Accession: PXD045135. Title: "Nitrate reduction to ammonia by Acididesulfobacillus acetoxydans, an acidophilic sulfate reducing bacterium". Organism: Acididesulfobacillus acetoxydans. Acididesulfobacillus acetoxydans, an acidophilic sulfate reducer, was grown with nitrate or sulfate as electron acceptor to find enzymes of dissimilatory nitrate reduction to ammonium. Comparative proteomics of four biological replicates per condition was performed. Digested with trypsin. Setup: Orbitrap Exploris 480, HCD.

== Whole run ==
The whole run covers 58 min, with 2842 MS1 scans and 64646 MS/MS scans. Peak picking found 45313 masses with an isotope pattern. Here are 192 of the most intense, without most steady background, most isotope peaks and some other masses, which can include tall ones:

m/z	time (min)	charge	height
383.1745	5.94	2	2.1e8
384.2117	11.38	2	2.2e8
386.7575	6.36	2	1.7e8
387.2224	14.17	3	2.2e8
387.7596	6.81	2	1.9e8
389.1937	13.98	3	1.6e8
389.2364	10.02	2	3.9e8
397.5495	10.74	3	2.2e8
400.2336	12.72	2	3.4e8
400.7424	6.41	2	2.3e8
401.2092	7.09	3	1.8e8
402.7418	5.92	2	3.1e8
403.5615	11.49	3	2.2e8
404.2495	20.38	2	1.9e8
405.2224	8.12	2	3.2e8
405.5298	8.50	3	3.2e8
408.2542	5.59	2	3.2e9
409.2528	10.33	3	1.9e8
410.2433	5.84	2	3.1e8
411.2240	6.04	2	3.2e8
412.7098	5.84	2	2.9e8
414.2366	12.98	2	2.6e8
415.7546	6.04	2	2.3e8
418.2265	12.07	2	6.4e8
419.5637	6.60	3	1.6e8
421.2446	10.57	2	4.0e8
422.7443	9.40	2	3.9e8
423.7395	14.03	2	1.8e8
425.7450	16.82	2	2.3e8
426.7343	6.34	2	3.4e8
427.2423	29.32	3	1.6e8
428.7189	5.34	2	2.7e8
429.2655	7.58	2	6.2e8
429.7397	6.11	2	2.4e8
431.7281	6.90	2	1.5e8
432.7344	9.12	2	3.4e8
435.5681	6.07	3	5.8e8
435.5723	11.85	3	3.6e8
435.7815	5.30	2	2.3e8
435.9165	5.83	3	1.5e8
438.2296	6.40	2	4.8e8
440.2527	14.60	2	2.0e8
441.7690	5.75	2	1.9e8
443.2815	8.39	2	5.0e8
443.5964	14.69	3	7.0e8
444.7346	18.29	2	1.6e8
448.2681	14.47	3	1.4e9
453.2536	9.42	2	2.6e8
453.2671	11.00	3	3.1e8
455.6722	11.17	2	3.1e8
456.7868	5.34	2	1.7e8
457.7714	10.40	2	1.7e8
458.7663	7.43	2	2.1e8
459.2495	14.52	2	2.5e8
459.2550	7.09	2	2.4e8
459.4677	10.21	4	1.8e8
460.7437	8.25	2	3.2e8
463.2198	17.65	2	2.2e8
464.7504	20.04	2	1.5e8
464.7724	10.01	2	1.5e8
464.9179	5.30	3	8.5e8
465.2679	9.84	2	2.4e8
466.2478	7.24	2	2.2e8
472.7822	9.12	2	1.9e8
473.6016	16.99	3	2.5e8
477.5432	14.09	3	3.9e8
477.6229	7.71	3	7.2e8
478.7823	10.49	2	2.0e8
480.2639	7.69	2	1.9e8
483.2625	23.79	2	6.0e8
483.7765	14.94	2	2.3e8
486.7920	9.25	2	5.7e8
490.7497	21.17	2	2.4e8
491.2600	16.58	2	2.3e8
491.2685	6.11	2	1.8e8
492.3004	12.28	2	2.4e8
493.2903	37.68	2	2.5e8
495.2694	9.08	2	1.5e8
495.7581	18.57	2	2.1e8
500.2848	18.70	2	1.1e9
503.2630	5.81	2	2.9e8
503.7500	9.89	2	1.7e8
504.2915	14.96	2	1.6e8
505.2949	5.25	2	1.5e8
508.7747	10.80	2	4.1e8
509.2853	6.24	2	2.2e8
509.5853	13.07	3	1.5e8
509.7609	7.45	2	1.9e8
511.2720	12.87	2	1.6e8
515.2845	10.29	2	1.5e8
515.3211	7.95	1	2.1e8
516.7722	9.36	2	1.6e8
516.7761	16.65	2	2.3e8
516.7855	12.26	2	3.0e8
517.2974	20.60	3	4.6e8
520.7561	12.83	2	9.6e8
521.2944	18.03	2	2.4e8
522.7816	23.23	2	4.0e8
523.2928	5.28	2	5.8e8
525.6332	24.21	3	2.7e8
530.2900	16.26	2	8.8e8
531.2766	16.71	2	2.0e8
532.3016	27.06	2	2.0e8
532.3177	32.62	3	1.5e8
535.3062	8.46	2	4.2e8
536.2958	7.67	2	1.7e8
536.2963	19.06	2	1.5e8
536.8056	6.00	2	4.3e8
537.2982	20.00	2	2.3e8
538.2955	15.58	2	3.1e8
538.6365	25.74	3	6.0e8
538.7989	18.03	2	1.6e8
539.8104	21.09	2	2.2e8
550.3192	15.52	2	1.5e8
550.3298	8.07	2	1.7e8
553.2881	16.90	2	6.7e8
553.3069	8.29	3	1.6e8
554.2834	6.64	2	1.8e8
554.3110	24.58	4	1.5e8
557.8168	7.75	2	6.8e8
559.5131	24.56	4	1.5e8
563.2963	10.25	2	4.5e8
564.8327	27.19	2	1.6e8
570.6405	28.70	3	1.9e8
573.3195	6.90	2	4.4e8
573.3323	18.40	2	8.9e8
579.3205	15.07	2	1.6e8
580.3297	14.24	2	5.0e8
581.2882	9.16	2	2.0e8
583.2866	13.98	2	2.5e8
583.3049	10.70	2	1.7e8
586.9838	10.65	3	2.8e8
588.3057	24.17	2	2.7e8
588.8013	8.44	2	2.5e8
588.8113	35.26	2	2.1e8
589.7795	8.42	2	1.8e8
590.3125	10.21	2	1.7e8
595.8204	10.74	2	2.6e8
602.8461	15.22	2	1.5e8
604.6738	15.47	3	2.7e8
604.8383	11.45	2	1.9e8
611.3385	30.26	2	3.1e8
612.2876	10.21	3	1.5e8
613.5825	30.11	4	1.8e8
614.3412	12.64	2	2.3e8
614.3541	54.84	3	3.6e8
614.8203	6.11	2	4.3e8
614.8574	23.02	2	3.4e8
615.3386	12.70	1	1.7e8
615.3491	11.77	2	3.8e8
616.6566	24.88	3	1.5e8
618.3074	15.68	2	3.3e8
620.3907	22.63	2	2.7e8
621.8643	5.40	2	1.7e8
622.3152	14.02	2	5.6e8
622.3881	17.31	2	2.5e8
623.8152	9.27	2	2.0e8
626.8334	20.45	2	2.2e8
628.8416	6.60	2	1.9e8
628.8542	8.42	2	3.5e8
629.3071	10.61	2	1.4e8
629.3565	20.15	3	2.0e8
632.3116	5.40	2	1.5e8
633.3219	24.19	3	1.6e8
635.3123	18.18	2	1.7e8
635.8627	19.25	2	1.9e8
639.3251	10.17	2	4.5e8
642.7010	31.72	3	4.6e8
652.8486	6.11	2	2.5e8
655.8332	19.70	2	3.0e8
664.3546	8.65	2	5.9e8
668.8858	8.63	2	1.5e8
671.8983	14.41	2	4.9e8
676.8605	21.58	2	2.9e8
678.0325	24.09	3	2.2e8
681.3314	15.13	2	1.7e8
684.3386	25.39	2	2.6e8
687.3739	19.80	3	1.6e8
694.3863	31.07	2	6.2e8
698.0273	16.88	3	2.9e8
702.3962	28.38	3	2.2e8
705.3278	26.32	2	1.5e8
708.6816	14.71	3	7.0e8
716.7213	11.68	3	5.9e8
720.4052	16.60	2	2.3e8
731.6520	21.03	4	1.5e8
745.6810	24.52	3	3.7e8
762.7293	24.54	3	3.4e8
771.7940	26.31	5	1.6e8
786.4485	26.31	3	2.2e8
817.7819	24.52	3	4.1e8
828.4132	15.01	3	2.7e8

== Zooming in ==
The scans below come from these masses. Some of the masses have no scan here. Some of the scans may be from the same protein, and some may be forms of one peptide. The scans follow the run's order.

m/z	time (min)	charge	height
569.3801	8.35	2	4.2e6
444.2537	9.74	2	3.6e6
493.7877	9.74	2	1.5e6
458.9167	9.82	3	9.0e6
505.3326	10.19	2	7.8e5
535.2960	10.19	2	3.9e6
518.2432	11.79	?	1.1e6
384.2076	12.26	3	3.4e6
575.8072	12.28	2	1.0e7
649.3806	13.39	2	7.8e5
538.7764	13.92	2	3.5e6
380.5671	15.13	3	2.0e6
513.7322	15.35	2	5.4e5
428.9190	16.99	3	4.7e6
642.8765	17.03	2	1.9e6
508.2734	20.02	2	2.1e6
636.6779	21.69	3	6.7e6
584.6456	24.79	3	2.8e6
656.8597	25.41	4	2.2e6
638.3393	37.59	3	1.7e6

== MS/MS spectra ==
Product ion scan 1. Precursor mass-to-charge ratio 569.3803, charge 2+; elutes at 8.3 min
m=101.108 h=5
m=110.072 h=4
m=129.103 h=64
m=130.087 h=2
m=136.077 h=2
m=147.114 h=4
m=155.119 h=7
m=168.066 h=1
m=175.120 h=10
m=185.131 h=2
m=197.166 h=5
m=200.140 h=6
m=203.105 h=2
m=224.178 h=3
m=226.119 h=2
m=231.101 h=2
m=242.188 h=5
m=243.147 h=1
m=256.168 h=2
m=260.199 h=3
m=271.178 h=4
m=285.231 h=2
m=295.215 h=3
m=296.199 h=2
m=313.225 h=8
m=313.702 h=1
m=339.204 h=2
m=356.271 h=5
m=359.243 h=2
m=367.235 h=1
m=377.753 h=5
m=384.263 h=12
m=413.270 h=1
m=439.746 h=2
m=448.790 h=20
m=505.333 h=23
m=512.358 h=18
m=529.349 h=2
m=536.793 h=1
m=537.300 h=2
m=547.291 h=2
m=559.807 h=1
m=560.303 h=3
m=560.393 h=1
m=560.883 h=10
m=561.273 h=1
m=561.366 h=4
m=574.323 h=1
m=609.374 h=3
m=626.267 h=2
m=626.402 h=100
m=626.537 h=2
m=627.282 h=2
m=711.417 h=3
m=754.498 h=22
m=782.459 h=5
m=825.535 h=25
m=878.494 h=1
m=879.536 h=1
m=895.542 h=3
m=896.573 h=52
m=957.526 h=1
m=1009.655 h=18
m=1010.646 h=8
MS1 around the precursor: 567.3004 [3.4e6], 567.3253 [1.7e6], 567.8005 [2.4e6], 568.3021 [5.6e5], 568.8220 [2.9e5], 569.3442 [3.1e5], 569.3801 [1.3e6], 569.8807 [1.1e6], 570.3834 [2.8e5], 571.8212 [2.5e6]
Possible peptides:
- KLAAKPAVALR	firm
From: short-chain-enoyl-CoA hydratase (DEACI_1774, A0A8S0WXR9)
Assigned peaks: 626.402 y6, 896.573 y9, 825.535 y8, 505.333 y10^2, 754.498 y7, 448.790 y9^2, 512.358 b5, 1009.655 y10, 384.263 b4, 175.120 y1, 313.225 b3, 200.140 int. AK, 242.188 b2, 101.108 a1, 377.753 y7^2, 271.178 y2-NH3, 224.178 b2-H2O, 609.374 y6-NH3, 295.215 b3-H2O, 296.199 b3-NH3, 185.131 int. LA, 256.168 int. LAA, 285.231 a3, 359.243 y3, 339.204 int. PAVA, 529.349 y5, 413.270 y8^2, 313.702 y6^2, 367.235 b4-NH3
Further peaks fit a co-eluting peptide: KNIASGVAHIK (2+), giving 147.114 y1, 243.147 b2, 260.199 y2, 711.417 y7, 782.459 y8, 878.494 b9, 895.542 y9

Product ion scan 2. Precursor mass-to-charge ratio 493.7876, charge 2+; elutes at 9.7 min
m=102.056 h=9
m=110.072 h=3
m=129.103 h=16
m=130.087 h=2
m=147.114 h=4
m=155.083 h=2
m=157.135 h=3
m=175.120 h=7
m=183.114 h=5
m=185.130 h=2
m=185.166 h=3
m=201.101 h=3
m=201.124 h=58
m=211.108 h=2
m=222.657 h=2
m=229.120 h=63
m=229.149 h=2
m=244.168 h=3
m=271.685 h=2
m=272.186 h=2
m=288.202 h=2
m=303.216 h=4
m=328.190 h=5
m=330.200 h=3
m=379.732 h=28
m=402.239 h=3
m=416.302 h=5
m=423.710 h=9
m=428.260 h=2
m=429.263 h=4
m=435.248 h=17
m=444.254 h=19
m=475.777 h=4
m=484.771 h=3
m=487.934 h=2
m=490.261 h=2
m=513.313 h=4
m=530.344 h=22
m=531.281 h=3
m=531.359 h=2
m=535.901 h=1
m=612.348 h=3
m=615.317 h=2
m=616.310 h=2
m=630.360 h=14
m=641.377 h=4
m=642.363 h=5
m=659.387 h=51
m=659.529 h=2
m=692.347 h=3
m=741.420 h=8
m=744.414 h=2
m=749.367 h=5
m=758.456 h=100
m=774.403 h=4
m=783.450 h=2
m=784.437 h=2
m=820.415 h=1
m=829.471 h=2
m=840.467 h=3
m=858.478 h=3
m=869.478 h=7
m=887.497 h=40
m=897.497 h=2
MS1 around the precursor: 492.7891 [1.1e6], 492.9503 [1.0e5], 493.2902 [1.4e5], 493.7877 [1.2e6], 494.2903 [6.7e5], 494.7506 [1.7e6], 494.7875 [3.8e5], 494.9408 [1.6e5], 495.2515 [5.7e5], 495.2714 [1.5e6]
Possible peptides:
- VEVENLRK	firm
From: Small ribosomal subunit protein uS3 (rpsC, A0A8S0XVA3)
Assigned peaks: 758.456 y6, 229.120 b2, 201.124 a2, 659.387 y5, 887.497 y7, 379.732 y6^2, 530.344 y4, 444.254 y7^2, 435.248 y7-H2O^2, 129.103 y1-H2O, 102.056 imm(E), 328.190 b3, 416.302 y3, 642.363 y5-NH3, 641.377 y5-H2O, 147.114 y1, 513.313 y4-NH3, 303.216 y2, 330.200 y5^2, 840.467 b7, 211.108 b2-H2O, 130.087 y1-NH3

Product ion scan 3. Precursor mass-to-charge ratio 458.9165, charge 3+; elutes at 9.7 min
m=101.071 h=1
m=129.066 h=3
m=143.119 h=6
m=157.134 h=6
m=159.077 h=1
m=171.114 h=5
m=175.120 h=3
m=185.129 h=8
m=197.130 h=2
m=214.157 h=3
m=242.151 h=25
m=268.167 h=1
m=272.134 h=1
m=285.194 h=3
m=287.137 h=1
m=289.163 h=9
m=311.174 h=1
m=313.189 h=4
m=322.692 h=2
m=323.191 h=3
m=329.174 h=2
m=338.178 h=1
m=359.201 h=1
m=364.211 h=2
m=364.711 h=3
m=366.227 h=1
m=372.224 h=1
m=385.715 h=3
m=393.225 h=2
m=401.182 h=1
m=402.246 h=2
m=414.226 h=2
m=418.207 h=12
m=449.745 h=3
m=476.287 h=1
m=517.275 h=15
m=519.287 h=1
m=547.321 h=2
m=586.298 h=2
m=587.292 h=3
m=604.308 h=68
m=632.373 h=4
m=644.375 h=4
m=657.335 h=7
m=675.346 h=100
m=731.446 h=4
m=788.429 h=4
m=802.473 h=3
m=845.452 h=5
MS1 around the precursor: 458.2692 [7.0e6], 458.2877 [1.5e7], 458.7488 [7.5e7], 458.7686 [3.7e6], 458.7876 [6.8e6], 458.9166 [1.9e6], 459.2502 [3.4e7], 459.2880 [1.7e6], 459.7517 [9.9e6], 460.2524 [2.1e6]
Possible peptides: not identified
A peptide near this m/z would explain some peaks: AGIASVENR (2+), giving 129.066 b2, 175.120 y1, 242.151 b3, 289.163 y2, 313.189 b4, 418.207 y3, 517.275 y4, 604.308 y5, 675.346 y6, 788.429 y7, 845.452 y8

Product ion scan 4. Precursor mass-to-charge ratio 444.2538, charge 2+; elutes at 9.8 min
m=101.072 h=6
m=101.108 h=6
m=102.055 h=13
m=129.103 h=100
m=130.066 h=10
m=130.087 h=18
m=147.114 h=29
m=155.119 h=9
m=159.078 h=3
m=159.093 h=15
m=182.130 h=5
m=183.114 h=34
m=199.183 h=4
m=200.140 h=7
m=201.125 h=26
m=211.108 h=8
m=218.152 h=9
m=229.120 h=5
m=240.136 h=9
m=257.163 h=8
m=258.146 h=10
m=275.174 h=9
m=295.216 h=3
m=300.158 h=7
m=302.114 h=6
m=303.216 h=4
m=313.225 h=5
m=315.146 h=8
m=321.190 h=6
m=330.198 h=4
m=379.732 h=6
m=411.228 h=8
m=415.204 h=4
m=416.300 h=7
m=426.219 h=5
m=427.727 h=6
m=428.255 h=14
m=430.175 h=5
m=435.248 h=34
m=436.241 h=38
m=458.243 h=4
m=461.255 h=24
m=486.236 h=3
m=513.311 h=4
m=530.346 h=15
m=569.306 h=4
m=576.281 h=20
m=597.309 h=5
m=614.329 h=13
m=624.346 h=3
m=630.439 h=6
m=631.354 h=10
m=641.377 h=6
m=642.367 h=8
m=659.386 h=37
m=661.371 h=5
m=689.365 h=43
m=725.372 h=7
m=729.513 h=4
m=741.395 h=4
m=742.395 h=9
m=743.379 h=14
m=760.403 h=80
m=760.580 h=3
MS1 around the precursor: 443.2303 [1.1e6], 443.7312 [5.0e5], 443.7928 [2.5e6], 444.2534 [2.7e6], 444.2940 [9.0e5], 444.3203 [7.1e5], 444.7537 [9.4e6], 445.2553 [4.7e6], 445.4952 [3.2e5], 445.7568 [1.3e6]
Against scan 2, the neutral mass is about 99.07 Da lighter. The two peak together, so the shorter may have broken off the longer in the ion source. The peaks in common include scan 2's y1, y2, y3, y4, y5, y5^2 and y6^2. Moved by the same mass: scan 2's b3 to 229.120 (b2 here), b7 to 741.395 (b6 here).
Possible peptides:
- EVENLRK	firm
From: Small ribosomal subunit protein uS3 (rpsC, A0A8S0XVA3)
Assigned peaks: 129.103 y1-H2O, 659.386 y5, 435.248 precursor-H2O^2, 147.114 y1, 201.125 a2, 130.087 y1-NH3, 530.346 y4, 102.055 a1, 642.367 y5-NH3, 211.108 b2-H2O, 257.163 y4-NH3^2, 416.300 y3, 321.190 y5-H2O^2, 379.732 y6^2, 641.377 y5-H2O, 101.108 imm(K), 229.120 b2, 330.198 y5^2, 303.216 y2, 741.395 b6

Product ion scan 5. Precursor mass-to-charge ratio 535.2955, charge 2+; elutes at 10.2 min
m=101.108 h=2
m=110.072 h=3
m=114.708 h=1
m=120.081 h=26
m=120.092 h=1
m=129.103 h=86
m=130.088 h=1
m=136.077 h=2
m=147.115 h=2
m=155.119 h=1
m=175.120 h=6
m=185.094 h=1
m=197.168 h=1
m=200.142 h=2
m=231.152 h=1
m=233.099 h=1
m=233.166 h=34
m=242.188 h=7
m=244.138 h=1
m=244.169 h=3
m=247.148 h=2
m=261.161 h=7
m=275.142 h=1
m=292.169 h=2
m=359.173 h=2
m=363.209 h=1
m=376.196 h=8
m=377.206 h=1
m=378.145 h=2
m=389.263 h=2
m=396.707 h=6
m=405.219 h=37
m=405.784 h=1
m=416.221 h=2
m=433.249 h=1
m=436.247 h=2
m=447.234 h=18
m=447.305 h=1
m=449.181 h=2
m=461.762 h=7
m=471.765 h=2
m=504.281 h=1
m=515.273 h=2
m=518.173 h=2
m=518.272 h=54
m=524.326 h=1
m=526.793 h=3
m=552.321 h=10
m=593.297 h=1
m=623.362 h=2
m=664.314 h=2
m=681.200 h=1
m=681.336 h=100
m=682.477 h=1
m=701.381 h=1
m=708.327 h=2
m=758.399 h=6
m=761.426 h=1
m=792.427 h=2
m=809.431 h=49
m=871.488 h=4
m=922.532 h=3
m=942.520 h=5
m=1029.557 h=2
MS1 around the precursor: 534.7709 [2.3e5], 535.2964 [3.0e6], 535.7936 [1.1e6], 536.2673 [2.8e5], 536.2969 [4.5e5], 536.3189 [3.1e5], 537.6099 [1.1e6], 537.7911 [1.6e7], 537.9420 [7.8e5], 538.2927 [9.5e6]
Possible peptides:
- FLKYAAGGSR	firm
From: ATPase involved in chromosome partitioning (DEACI_0310, A0A8S0W5B9)
Assigned peaks: 681.336 y7, 518.272 y6, 809.431 y8, 405.219 y8^2, 233.166 a2, 120.081 imm(F), 447.234 y5, 552.321 b4, 376.196 y4, 242.188 int. LK, 461.762 y9^2, 261.161 b2, 396.707 y8-NH3^2, 175.120 y1, 623.362 b5, 136.077 imm(Y), 664.314 y7-NH3, 359.173 y4-NH3, 292.169 int. KY, 101.108 imm(K), 524.326 a4
Further peaks fit a co-eluting peptide: KAIGHEFIR (2+), giving 200.142 b2, 701.381 y5, 758.399 y6, 871.488 y7, 942.520 y8

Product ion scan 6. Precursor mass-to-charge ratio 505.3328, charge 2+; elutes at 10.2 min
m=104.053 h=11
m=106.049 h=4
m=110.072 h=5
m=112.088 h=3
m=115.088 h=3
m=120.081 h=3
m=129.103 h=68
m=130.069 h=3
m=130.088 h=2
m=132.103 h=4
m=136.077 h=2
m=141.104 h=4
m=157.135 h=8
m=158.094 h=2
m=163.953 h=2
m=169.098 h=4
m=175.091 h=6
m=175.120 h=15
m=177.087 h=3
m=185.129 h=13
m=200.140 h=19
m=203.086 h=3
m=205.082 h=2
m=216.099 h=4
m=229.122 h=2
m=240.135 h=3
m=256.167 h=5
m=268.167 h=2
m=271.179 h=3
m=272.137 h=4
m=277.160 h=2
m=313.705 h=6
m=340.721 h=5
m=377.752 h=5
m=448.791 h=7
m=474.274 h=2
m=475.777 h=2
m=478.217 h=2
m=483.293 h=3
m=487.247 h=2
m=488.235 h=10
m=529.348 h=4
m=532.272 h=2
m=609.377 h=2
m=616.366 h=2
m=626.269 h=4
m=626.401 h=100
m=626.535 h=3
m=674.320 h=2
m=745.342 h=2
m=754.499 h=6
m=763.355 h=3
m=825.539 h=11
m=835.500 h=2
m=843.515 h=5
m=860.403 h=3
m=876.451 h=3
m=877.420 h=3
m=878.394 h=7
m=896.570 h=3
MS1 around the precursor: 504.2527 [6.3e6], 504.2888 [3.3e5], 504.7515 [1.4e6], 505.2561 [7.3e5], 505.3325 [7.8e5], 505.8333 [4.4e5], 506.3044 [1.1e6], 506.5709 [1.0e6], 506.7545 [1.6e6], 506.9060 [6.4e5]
Relative to scan 1, the neutral mass is about 128.10 Da lighter. Recurring here: scan 1's y5, y6, y6^2, y7, y7^2, y8, y9 and y9^2. Shifted by that mass: scan 1's b3 to 185.129 (b2 here), b4 to 256.167 (b3 here).
Possible peptides:
- LAAKPAVALR	firm
From: short-chain-enoyl-CoA hydratase (DEACI_1774, A0A8S0WXR9)
Assigned peaks: 626.401 y6, 200.140 int. AK, 175.120 y1, 185.129 b2, 825.539 y8, 157.135 a2, 448.791 y9^2, 754.499 y7, 313.705 y6^2, 256.167 b3, 377.752 y7^2, 529.348 y5, 141.104 int. PA-CO, 169.098 int. PA, 271.179 y2-NH3, 896.570 y9, 112.088 imm(R-NH3), 609.377 y6-NH3, 158.094 y1-NH3, 268.167 b6-NH3^2

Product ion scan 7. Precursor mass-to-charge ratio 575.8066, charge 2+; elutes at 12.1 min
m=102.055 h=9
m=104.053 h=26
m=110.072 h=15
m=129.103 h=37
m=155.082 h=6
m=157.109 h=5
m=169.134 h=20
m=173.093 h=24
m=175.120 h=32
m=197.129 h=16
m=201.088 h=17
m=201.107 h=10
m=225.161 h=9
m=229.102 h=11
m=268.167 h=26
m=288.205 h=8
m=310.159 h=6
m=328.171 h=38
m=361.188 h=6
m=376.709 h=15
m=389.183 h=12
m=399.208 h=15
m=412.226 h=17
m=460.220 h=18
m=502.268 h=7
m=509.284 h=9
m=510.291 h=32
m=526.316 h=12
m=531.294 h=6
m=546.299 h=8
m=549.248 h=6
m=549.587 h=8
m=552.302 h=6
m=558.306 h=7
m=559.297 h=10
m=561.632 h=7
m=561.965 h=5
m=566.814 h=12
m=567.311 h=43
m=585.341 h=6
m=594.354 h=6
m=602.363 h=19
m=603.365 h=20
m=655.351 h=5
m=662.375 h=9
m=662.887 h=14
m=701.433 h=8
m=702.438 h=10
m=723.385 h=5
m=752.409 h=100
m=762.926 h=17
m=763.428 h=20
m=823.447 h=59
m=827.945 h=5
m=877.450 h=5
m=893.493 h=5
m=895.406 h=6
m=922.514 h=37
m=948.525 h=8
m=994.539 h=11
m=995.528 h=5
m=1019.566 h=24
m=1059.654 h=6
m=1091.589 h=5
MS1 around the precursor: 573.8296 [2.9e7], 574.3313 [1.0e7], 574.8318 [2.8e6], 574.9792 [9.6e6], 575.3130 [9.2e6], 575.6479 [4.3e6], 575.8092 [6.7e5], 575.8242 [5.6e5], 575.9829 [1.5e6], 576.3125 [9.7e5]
Possible peptides:
- MPVAPEHLTR	firm
From: ATPase involved in chromosome partitioning (DEACI_0310, A0A8S0W5B9)
Assigned peaks: 752.409 y6, 823.447 y7, 328.171 b3, 922.514 y8, 510.291 y9^2, 175.120 y1, 268.167 int. PVA, 104.053 imm(M), 1019.566 y9, 169.134 int. PV-CO, 412.226 y7^2, 197.129 int. PV, 110.072 imm(H), 399.208 b4, 376.709 y6^2, 526.316 y4, 229.102 b2, 201.107 a2, 102.055 imm(E), 509.284 y4-NH3, 310.159 b3-H2O, 655.351 y5, 157.109 y1-H2O

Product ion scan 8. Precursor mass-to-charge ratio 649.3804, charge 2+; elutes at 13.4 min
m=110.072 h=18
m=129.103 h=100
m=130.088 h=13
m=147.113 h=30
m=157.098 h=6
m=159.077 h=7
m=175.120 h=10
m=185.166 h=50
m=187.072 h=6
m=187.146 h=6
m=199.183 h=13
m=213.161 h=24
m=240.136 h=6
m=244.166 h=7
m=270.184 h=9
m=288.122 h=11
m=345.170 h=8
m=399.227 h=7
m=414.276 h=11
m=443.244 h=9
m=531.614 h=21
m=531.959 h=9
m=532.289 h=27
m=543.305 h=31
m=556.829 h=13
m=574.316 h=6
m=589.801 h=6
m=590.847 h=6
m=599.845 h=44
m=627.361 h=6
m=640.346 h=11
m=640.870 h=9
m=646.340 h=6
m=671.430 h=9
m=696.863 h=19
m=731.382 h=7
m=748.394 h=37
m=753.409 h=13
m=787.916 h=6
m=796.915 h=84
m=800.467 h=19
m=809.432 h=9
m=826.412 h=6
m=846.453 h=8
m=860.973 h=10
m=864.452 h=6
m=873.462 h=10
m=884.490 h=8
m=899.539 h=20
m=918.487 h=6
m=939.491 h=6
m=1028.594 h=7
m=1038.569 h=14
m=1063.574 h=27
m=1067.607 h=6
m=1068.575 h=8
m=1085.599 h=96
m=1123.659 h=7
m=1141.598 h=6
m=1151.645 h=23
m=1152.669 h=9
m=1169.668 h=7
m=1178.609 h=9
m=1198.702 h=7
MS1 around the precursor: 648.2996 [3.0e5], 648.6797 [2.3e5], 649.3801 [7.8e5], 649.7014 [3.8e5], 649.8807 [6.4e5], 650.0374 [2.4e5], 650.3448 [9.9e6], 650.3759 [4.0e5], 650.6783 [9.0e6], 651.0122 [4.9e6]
Possible peptides:
- VLGEVERTPGIK	firm
From: short-chain-enoyl-CoA hydratase (DEACI_1774, A0A8S0WXR9)
Assigned peaks: 129.103 y1-H2O, 1085.599 y10, 185.166 a2, 599.845 y11^2, 543.305 y10^2, 147.113 y1, 213.161 b2, 1151.645 b11, 899.539 y8, 800.467 y7, 1038.569 b10, 130.088 y1-NH3, 414.276 y4, 671.430 y6, 270.184 b3, 640.870 precursor-NH3^2, 884.490 b8, 1068.575 y10-NH3, 1123.659 a11, 1198.702 y11, 399.227 b4, 159.077 int. GE-CO, 1028.594 y9, 1067.607 y10-H2O, 590.847 y11-H2O^2, 187.072 int. GE

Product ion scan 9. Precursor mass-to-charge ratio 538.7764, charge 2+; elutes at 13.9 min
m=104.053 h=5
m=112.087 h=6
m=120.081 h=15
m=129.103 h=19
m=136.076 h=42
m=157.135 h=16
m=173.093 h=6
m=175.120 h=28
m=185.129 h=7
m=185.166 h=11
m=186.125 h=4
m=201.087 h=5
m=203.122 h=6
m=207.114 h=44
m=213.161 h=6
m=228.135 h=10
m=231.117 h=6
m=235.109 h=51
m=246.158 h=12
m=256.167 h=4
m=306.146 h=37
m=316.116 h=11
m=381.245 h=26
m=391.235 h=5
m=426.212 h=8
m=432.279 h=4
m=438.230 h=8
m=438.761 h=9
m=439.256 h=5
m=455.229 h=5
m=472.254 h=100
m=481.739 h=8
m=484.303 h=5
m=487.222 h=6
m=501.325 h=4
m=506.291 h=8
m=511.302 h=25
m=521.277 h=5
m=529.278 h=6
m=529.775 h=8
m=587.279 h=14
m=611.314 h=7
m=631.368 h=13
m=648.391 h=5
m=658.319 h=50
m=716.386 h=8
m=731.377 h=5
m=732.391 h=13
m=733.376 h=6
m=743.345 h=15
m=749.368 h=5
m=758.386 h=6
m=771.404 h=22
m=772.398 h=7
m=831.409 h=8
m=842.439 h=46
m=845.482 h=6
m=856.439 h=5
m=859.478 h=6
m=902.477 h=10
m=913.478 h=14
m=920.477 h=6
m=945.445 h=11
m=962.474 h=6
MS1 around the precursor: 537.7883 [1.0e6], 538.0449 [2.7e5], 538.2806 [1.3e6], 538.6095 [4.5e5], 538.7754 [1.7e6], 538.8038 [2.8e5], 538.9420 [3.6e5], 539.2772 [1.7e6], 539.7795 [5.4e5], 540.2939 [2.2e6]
Possible peptides:
- YAAIADPEAR	firm
From: DegT/DnrJ/EryC1/StrS aminotransferase family (DEACI_2080, A0A8S0W5I1)
Assigned peaks: 472.254 y4, 235.109 b2, 658.319 y6, 842.439 y8, 207.114 a2, 136.076 imm(Y), 306.146 b3, 175.120 y1, 771.404 y7, 157.135 int. AI-CO, 587.279 y5, 913.478 y9, 246.158 y2, 529.775 precursor-H2O^2, 185.129 int. AI, 173.093 int. EA-CO, 112.087 imm(R-NH3), 455.229 y4-NH3, 201.087 int. EA, 256.167 int. AAI

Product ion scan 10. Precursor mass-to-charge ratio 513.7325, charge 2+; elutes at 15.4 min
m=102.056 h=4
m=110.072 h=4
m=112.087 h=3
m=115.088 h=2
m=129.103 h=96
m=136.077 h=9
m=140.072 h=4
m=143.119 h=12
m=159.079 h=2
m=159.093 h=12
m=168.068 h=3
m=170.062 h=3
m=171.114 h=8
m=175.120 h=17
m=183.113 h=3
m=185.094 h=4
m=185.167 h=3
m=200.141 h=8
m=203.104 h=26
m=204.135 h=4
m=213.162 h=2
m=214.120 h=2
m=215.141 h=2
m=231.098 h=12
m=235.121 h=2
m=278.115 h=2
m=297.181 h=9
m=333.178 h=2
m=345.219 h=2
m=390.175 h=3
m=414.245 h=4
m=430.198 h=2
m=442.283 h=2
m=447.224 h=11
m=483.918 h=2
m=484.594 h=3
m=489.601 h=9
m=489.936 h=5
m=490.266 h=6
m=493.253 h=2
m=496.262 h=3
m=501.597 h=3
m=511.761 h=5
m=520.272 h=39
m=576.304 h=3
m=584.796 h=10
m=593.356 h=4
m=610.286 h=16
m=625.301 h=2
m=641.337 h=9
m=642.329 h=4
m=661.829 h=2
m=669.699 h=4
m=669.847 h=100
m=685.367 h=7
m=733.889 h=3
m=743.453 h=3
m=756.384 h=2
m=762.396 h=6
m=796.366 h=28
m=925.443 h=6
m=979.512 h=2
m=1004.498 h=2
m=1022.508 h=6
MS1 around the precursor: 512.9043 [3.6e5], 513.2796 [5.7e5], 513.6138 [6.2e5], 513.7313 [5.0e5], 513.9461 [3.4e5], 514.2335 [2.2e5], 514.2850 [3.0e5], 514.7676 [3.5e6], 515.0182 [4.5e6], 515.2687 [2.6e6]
Possible peptides:
- TEWYNEGK	firm
From: Small ribosomal subunit protein uS3 (rpsC, A0A8S0XVA3)
Assigned peaks: 129.103 y1-H2O, 796.366 y6, 203.104 a2, 610.286 y5, 231.098 b2, 159.093 imm(W), 447.224 y4, 136.077 imm(Y), 102.056 imm(E), 204.135 y2, 390.175 y6-NH3^2, 430.198 y4-NH3, 333.178 y3

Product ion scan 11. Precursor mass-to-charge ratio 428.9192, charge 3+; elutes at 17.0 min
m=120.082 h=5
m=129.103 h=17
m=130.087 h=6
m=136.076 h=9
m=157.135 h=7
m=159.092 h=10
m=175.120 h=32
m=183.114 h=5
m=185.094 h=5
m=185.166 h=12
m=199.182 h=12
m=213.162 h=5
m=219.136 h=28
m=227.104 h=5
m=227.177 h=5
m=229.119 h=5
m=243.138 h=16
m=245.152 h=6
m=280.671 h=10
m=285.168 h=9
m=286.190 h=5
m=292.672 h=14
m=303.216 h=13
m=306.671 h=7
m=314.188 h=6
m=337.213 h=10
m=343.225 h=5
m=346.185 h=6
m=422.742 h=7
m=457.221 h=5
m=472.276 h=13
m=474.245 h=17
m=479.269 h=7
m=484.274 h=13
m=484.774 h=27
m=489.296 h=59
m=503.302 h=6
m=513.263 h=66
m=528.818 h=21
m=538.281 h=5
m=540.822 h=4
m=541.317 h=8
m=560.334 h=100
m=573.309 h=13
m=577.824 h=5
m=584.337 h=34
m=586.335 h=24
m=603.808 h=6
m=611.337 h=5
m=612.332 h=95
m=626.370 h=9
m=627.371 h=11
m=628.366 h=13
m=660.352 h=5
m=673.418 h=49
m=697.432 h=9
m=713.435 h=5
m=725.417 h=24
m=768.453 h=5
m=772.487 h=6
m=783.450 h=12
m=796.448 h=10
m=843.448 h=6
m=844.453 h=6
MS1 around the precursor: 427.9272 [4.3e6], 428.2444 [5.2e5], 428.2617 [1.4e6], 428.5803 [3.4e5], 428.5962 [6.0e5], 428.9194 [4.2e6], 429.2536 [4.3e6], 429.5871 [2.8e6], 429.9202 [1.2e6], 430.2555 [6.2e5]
Possible peptides:
- GARPMVLAWKR	firm
From: ATPase involved in chromosome partitioning (DEACI_0310, A0A8S0W5B9)
Assigned peaks: 560.334 y4, 612.332 b6, 513.263 b5, 489.296 y3, 673.418 y5, 584.337 a6, 175.120 y1, 725.417 b7, 303.216 y2, 484.274 int. RPMV, 185.166 int. VL-CO, 337.213 y5^2, 159.092 imm(W), 796.448 b8, 280.671 y4^2, 285.168 b3, 306.671 b6^2, 772.487 y6, 245.152 y3^2, 286.190 y2-NH3, 213.162 int. VL
Further peaks fit a co-eluting peptide: LNKFPLVQNGR (3+), giving 346.185 y3, 474.245 y4, 503.302 b4, 573.309 y5, 713.435 b6, 783.450 y7

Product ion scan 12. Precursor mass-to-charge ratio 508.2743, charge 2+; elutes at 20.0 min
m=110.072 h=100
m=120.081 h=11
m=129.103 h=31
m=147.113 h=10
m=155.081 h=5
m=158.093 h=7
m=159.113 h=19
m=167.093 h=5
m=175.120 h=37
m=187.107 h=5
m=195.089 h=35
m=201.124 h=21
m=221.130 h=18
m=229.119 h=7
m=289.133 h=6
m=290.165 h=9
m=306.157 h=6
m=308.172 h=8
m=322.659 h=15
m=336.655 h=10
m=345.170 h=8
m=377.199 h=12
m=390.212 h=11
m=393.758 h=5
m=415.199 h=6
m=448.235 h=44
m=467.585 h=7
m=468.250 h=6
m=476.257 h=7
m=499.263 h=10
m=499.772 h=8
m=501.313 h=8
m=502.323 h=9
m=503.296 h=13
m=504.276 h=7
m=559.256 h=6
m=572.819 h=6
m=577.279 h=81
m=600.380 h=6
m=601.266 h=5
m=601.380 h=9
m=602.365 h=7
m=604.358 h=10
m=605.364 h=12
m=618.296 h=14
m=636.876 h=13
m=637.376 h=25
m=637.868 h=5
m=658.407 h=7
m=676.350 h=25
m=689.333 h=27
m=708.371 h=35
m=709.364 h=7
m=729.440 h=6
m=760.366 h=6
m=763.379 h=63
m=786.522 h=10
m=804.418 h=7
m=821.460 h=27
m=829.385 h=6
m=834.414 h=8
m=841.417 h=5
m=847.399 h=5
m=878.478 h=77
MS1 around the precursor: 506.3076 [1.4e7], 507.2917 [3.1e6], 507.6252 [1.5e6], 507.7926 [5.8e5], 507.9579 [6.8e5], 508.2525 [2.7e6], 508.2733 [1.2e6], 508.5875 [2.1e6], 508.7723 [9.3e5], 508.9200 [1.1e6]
Possible peptides:
- HGLGFTLDR	firm
From: ATPase involved in chromosome partitioning (DEACI_0310, A0A8S0W5B9)
Assigned peaks: 110.072 imm(H), 878.478 y8, 175.120 y1, 195.089 b2, 708.371 y6, 821.460 y7, 120.081 imm(F), 499.263 precursor-H2O^2, 290.165 b3-H2O, 308.172 b3, 504.276 y4, 158.093 y1-NH3, 804.418 y7-NH3, 841.417 b8, 167.093 a2
Further peaks fit a co-eluting peptide: M[+15.9949]KDLNAASVEAAMR (3+), giving 377.199 y3, 448.235 y4, 577.279 y5, 618.296 b5, 676.350 y6, 689.333 b6, 760.366 b7, 763.379 y7, 834.414 y8, 847.399 b8

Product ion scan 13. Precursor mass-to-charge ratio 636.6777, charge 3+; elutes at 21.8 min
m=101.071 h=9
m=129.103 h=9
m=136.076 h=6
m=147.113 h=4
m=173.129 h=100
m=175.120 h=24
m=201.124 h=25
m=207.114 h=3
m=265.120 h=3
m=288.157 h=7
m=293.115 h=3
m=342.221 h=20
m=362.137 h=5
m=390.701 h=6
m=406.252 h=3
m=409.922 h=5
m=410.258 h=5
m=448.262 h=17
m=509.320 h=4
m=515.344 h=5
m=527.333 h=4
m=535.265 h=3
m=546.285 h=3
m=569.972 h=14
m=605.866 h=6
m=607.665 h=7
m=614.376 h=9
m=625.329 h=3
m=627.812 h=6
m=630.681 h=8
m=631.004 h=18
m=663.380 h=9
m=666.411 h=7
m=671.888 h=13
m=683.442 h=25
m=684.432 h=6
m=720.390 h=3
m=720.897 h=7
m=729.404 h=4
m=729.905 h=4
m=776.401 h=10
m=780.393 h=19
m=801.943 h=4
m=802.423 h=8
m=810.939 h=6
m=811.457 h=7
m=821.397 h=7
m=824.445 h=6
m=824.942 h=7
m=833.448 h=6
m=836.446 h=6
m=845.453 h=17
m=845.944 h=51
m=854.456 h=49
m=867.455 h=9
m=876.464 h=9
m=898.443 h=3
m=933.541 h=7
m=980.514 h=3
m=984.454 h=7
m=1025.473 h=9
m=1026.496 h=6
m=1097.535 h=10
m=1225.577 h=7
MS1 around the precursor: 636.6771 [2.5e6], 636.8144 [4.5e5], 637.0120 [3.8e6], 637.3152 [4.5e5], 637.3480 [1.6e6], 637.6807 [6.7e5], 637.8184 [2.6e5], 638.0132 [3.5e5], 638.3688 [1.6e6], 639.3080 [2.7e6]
Possible peptides:
- SISYDDRFIQPAAIRR	firm
From: ATPase involved in chromosome partitioning (DEACI_0310, A0A8S0W5B9)
Assigned peaks: 173.129 a2, 845.944 y14-NH3^2, 854.456 y14^2, 201.124 b2, 683.442 y6, 175.120 y1, 342.221 y6^2, 780.393 b14-H2O^2, 631.004 precursor-NH3^3, 845.453 y14-H2O^2, 569.972 y14^3, 671.888 y11^2, 1097.535 b9, 867.455 b15^2, 614.376 y10^2, 663.380 y11-NH3^2, 101.071 imm(Q), 630.681 precursor-H2O^3, 802.423 y13-NH3^2, 1225.577 b10, 984.454 b8, 666.411 y6-NH3, 720.897 y12-NH3^2, 607.665 y15^3, 288.157 b3, 810.939 y13^2, 605.866 y10-NH3^2, 136.076 imm(Y), 515.344 y4, 801.943 y13-H2O^2, 729.905 y12^2+i, 729.404 y12^2, 509.320 int. PAAIR, 406.252 y7^2, 720.390 y12-H2O^2

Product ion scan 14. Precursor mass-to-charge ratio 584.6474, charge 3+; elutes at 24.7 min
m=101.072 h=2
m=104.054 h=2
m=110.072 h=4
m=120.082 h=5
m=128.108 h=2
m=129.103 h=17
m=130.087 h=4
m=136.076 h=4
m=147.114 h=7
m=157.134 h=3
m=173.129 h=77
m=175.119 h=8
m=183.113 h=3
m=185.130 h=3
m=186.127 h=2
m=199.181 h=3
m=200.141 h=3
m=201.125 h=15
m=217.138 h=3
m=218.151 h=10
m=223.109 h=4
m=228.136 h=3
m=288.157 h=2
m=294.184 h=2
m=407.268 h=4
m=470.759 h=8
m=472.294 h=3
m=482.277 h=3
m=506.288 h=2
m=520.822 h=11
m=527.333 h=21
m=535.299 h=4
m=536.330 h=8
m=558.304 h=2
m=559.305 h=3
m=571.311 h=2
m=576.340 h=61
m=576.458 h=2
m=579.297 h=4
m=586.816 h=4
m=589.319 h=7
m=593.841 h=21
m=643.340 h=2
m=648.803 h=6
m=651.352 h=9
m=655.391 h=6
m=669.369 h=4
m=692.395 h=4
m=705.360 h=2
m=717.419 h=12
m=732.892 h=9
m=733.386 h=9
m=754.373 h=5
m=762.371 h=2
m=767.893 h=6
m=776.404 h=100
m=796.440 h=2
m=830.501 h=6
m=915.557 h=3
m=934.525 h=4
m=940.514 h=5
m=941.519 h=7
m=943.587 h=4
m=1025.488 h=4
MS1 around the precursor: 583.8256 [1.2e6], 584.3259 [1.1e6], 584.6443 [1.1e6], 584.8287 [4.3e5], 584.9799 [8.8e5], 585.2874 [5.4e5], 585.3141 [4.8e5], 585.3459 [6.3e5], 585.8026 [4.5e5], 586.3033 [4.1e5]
Relative to scan 13, the neutral mass is about 156.09 Da lighter. The peaks in common include scan 13's b2, b3 and y1. Shifted by that mass, divided by the ion's charge: that scan's y10^2 to 536.330 (y9^2 here), y11^2 to 593.841 (y10^2 here), y12^2 to 651.352 (y11^2 here), y13^2 to 732.892 (y12^2 here), y14^2 to 776.404 (y13^2 here).
Possible peptides:
- SISYDDRFIQPAAIR	firm
From: ATPase involved in chromosome partitioning (DEACI_0310, A0A8S0W5B9)
Assigned peaks: 776.404 y13^2, 173.129 a2, 593.841 y10^2, 527.333 y5, 201.125 b2, 651.352 y11^2, 732.892 y12^2, 536.330 y9^2, 175.119 y1, 767.893 y13-NH3^2, 655.391 y6, 120.082 imm(F), 136.076 imm(Y), 185.130 int. AI, 157.134 int. AI-CO, 915.557 y8, 183.113 b2-H2O, 101.072 imm(Q), 288.157 b3

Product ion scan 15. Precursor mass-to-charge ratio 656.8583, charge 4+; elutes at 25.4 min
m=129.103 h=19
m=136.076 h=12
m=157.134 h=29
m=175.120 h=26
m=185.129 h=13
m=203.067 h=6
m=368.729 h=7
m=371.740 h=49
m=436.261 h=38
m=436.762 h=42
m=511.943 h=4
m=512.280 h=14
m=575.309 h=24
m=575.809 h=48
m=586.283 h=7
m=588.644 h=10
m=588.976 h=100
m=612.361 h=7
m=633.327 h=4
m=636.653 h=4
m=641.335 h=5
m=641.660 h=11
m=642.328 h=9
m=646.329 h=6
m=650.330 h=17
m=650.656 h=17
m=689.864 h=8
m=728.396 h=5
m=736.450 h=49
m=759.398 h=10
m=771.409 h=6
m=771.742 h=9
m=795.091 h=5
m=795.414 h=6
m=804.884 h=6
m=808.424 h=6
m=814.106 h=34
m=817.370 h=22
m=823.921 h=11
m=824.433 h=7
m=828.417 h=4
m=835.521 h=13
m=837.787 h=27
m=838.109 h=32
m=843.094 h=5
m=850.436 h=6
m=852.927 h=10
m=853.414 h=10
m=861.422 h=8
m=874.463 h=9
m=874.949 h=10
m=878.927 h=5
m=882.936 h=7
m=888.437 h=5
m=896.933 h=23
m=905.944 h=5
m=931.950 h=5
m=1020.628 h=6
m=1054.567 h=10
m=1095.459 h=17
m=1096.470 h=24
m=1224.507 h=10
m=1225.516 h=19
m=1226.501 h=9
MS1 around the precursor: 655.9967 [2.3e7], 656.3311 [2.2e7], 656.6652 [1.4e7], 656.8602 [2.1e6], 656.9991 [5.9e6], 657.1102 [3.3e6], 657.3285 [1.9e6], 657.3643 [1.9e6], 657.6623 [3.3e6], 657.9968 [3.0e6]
Possible peptides:
- LAGAEIARTEWYNEGKVPLHTLR	good
From: Small ribosomal subunit protein uS3 (rpsC, A0A8S0XVA3)
Assigned peaks: 736.450 y6, 814.106 y21^3, 157.134 a2, 837.787 y22^3, 175.120 y1, 185.129 b2, 835.521 y7, 136.076 imm(Y), 771.742 y19^3+i, 368.729 y6^2, 1020.628 y9, 771.409 y19^3, 795.091 y20^3, 728.396 y18^3

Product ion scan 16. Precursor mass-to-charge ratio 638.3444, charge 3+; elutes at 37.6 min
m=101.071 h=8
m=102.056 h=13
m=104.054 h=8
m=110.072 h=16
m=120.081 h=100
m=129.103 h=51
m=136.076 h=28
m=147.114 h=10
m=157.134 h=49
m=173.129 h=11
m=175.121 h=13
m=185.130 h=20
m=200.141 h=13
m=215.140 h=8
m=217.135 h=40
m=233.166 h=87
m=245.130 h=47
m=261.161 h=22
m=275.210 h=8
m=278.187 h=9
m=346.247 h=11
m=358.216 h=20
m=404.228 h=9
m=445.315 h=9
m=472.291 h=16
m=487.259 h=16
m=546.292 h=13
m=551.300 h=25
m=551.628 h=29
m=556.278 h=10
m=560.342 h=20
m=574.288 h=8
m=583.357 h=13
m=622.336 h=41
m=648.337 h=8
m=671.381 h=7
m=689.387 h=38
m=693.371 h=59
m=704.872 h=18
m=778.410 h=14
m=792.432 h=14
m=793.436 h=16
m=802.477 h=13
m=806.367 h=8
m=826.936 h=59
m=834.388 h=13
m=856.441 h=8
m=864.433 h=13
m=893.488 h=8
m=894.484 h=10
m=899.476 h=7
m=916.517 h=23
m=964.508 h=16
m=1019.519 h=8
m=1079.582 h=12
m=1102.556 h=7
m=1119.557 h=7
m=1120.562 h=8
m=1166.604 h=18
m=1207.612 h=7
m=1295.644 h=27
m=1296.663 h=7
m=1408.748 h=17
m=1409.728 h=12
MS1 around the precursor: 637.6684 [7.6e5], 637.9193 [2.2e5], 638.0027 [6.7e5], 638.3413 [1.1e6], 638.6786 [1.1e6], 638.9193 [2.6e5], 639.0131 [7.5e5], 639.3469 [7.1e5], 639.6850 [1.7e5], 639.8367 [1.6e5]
Possible peptides:
- LFPFLESYNLEDVAKK	firm
From: ATPase involved in chromosome partitioning (DEACI_0310, A0A8S0W5B9)
Assigned peaks: 120.081 imm(F), 233.166 a2, 826.936 y14^2, 129.103 y1-H2O, 245.130 int. FP, 217.135 int. FP-CO, 689.387 y6, 551.628 y14^3, 136.076 imm(Y), 1295.644 y11, 916.517 y8, 261.161 b2, 358.216 b3, 560.342 y5, 1166.604 y10, 704.872 y12^2, 1408.748 y12, 487.259 int. PFLE, 778.410 y13^2, 802.477 y7, 102.056 imm(E), 200.141 int. AK, 1079.582 y9, 346.247 y3, 147.114 y1, 445.315 y4, 275.210 y2, 574.288 int. PFLES, 648.337 y11^2, 899.476 y8-NH3, 671.381 y6-H2O, 1207.612 b10-NH3
Further peaks fit a co-eluting peptide: ALFDEKGWATVAAFQTR (3+), giving 175.121 y1, 185.130 b2, 404.228 y3, 551.300 y4, 622.336 y5, 693.371 y6, 893.488 y8, 1119.557 b10

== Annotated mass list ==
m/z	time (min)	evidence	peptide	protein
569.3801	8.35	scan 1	KLAAKPAVALR	short-chain-enoyl-CoA hydratase (A0A8S0WXR9)
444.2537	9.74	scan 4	EVENLRK	rpsC
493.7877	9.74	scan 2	VEVENLRK	rpsC
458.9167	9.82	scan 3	unknown	-
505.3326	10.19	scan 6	LAAKPAVALR	short-chain-enoyl-CoA hydratase (A0A8S0WXR9)
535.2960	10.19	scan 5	FLKYAAGGSR	ATPase involved in chromosome partitioning (A0A8S0W5B9)
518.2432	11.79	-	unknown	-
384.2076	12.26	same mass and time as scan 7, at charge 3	MPVAPEHLTR	ATPase involved in chromosome partitioning (A0A8S0W5B9)
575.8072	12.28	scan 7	MPVAPEHLTR	ATPase involved in chromosome partitioning (A0A8S0W5B9)
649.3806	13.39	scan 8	VLGEVERTPGIK	short-chain-enoyl-CoA hydratase (A0A8S0WXR9)
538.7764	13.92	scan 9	YAAIADPEAR	DegT/DnrJ/EryC1/StrS aminotransferase family (A0A8S0W5I1)
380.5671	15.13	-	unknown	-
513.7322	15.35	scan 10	TEWYNEGK	rpsC
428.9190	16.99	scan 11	GARPMVLAWKR	ATPase involved in chromosome partitioning (A0A8S0W5B9)
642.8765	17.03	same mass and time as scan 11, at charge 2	GARPMVLAWKR	ATPase involved in chromosome partitioning (A0A8S0W5B9)
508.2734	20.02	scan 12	HGLGFTLDR	ATPase involved in chromosome partitioning (A0A8S0W5B9)
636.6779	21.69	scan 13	SISYDDRFIQPAAIRR	ATPase involved in chromosome partitioning (A0A8S0W5B9)
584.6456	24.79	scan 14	SISYDDRFIQPAAIR	ATPase involved in chromosome partitioning (A0A8S0W5B9)
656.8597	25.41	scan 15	LAGAEIARTEWYNEGKVPLHTLR	rpsC
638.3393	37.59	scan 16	LFPFLESYNLEDVAKK	ATPase involved in chromosome partitioning (A0A8S0W5B9)

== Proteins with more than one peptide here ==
- Scans 1, 6 and 8: 3 peptides of short-chain-enoyl-CoA hydratase (DEACI_1774, A0A8S0WXR9). These scans cover residues 38-49 and 197-207 of its 259 residues.
- Scans 2, 4, 10 and 15: 4 peptides of Small ribosomal subunit protein uS3 (rpsC, A0A8S0XVA3). These scans cover residues 81-88 and 156-178 of its 219 residues.
- Scans 5, 7, 11, 12, 13, 14 and 16: 7 peptides of ATPase involved in chromosome partitioning (DEACI_0310, A0A8S0W5B9). These scans cover residues 243-252, 522-537, 773-782, 784-799 and 874-893 of its 896 residues.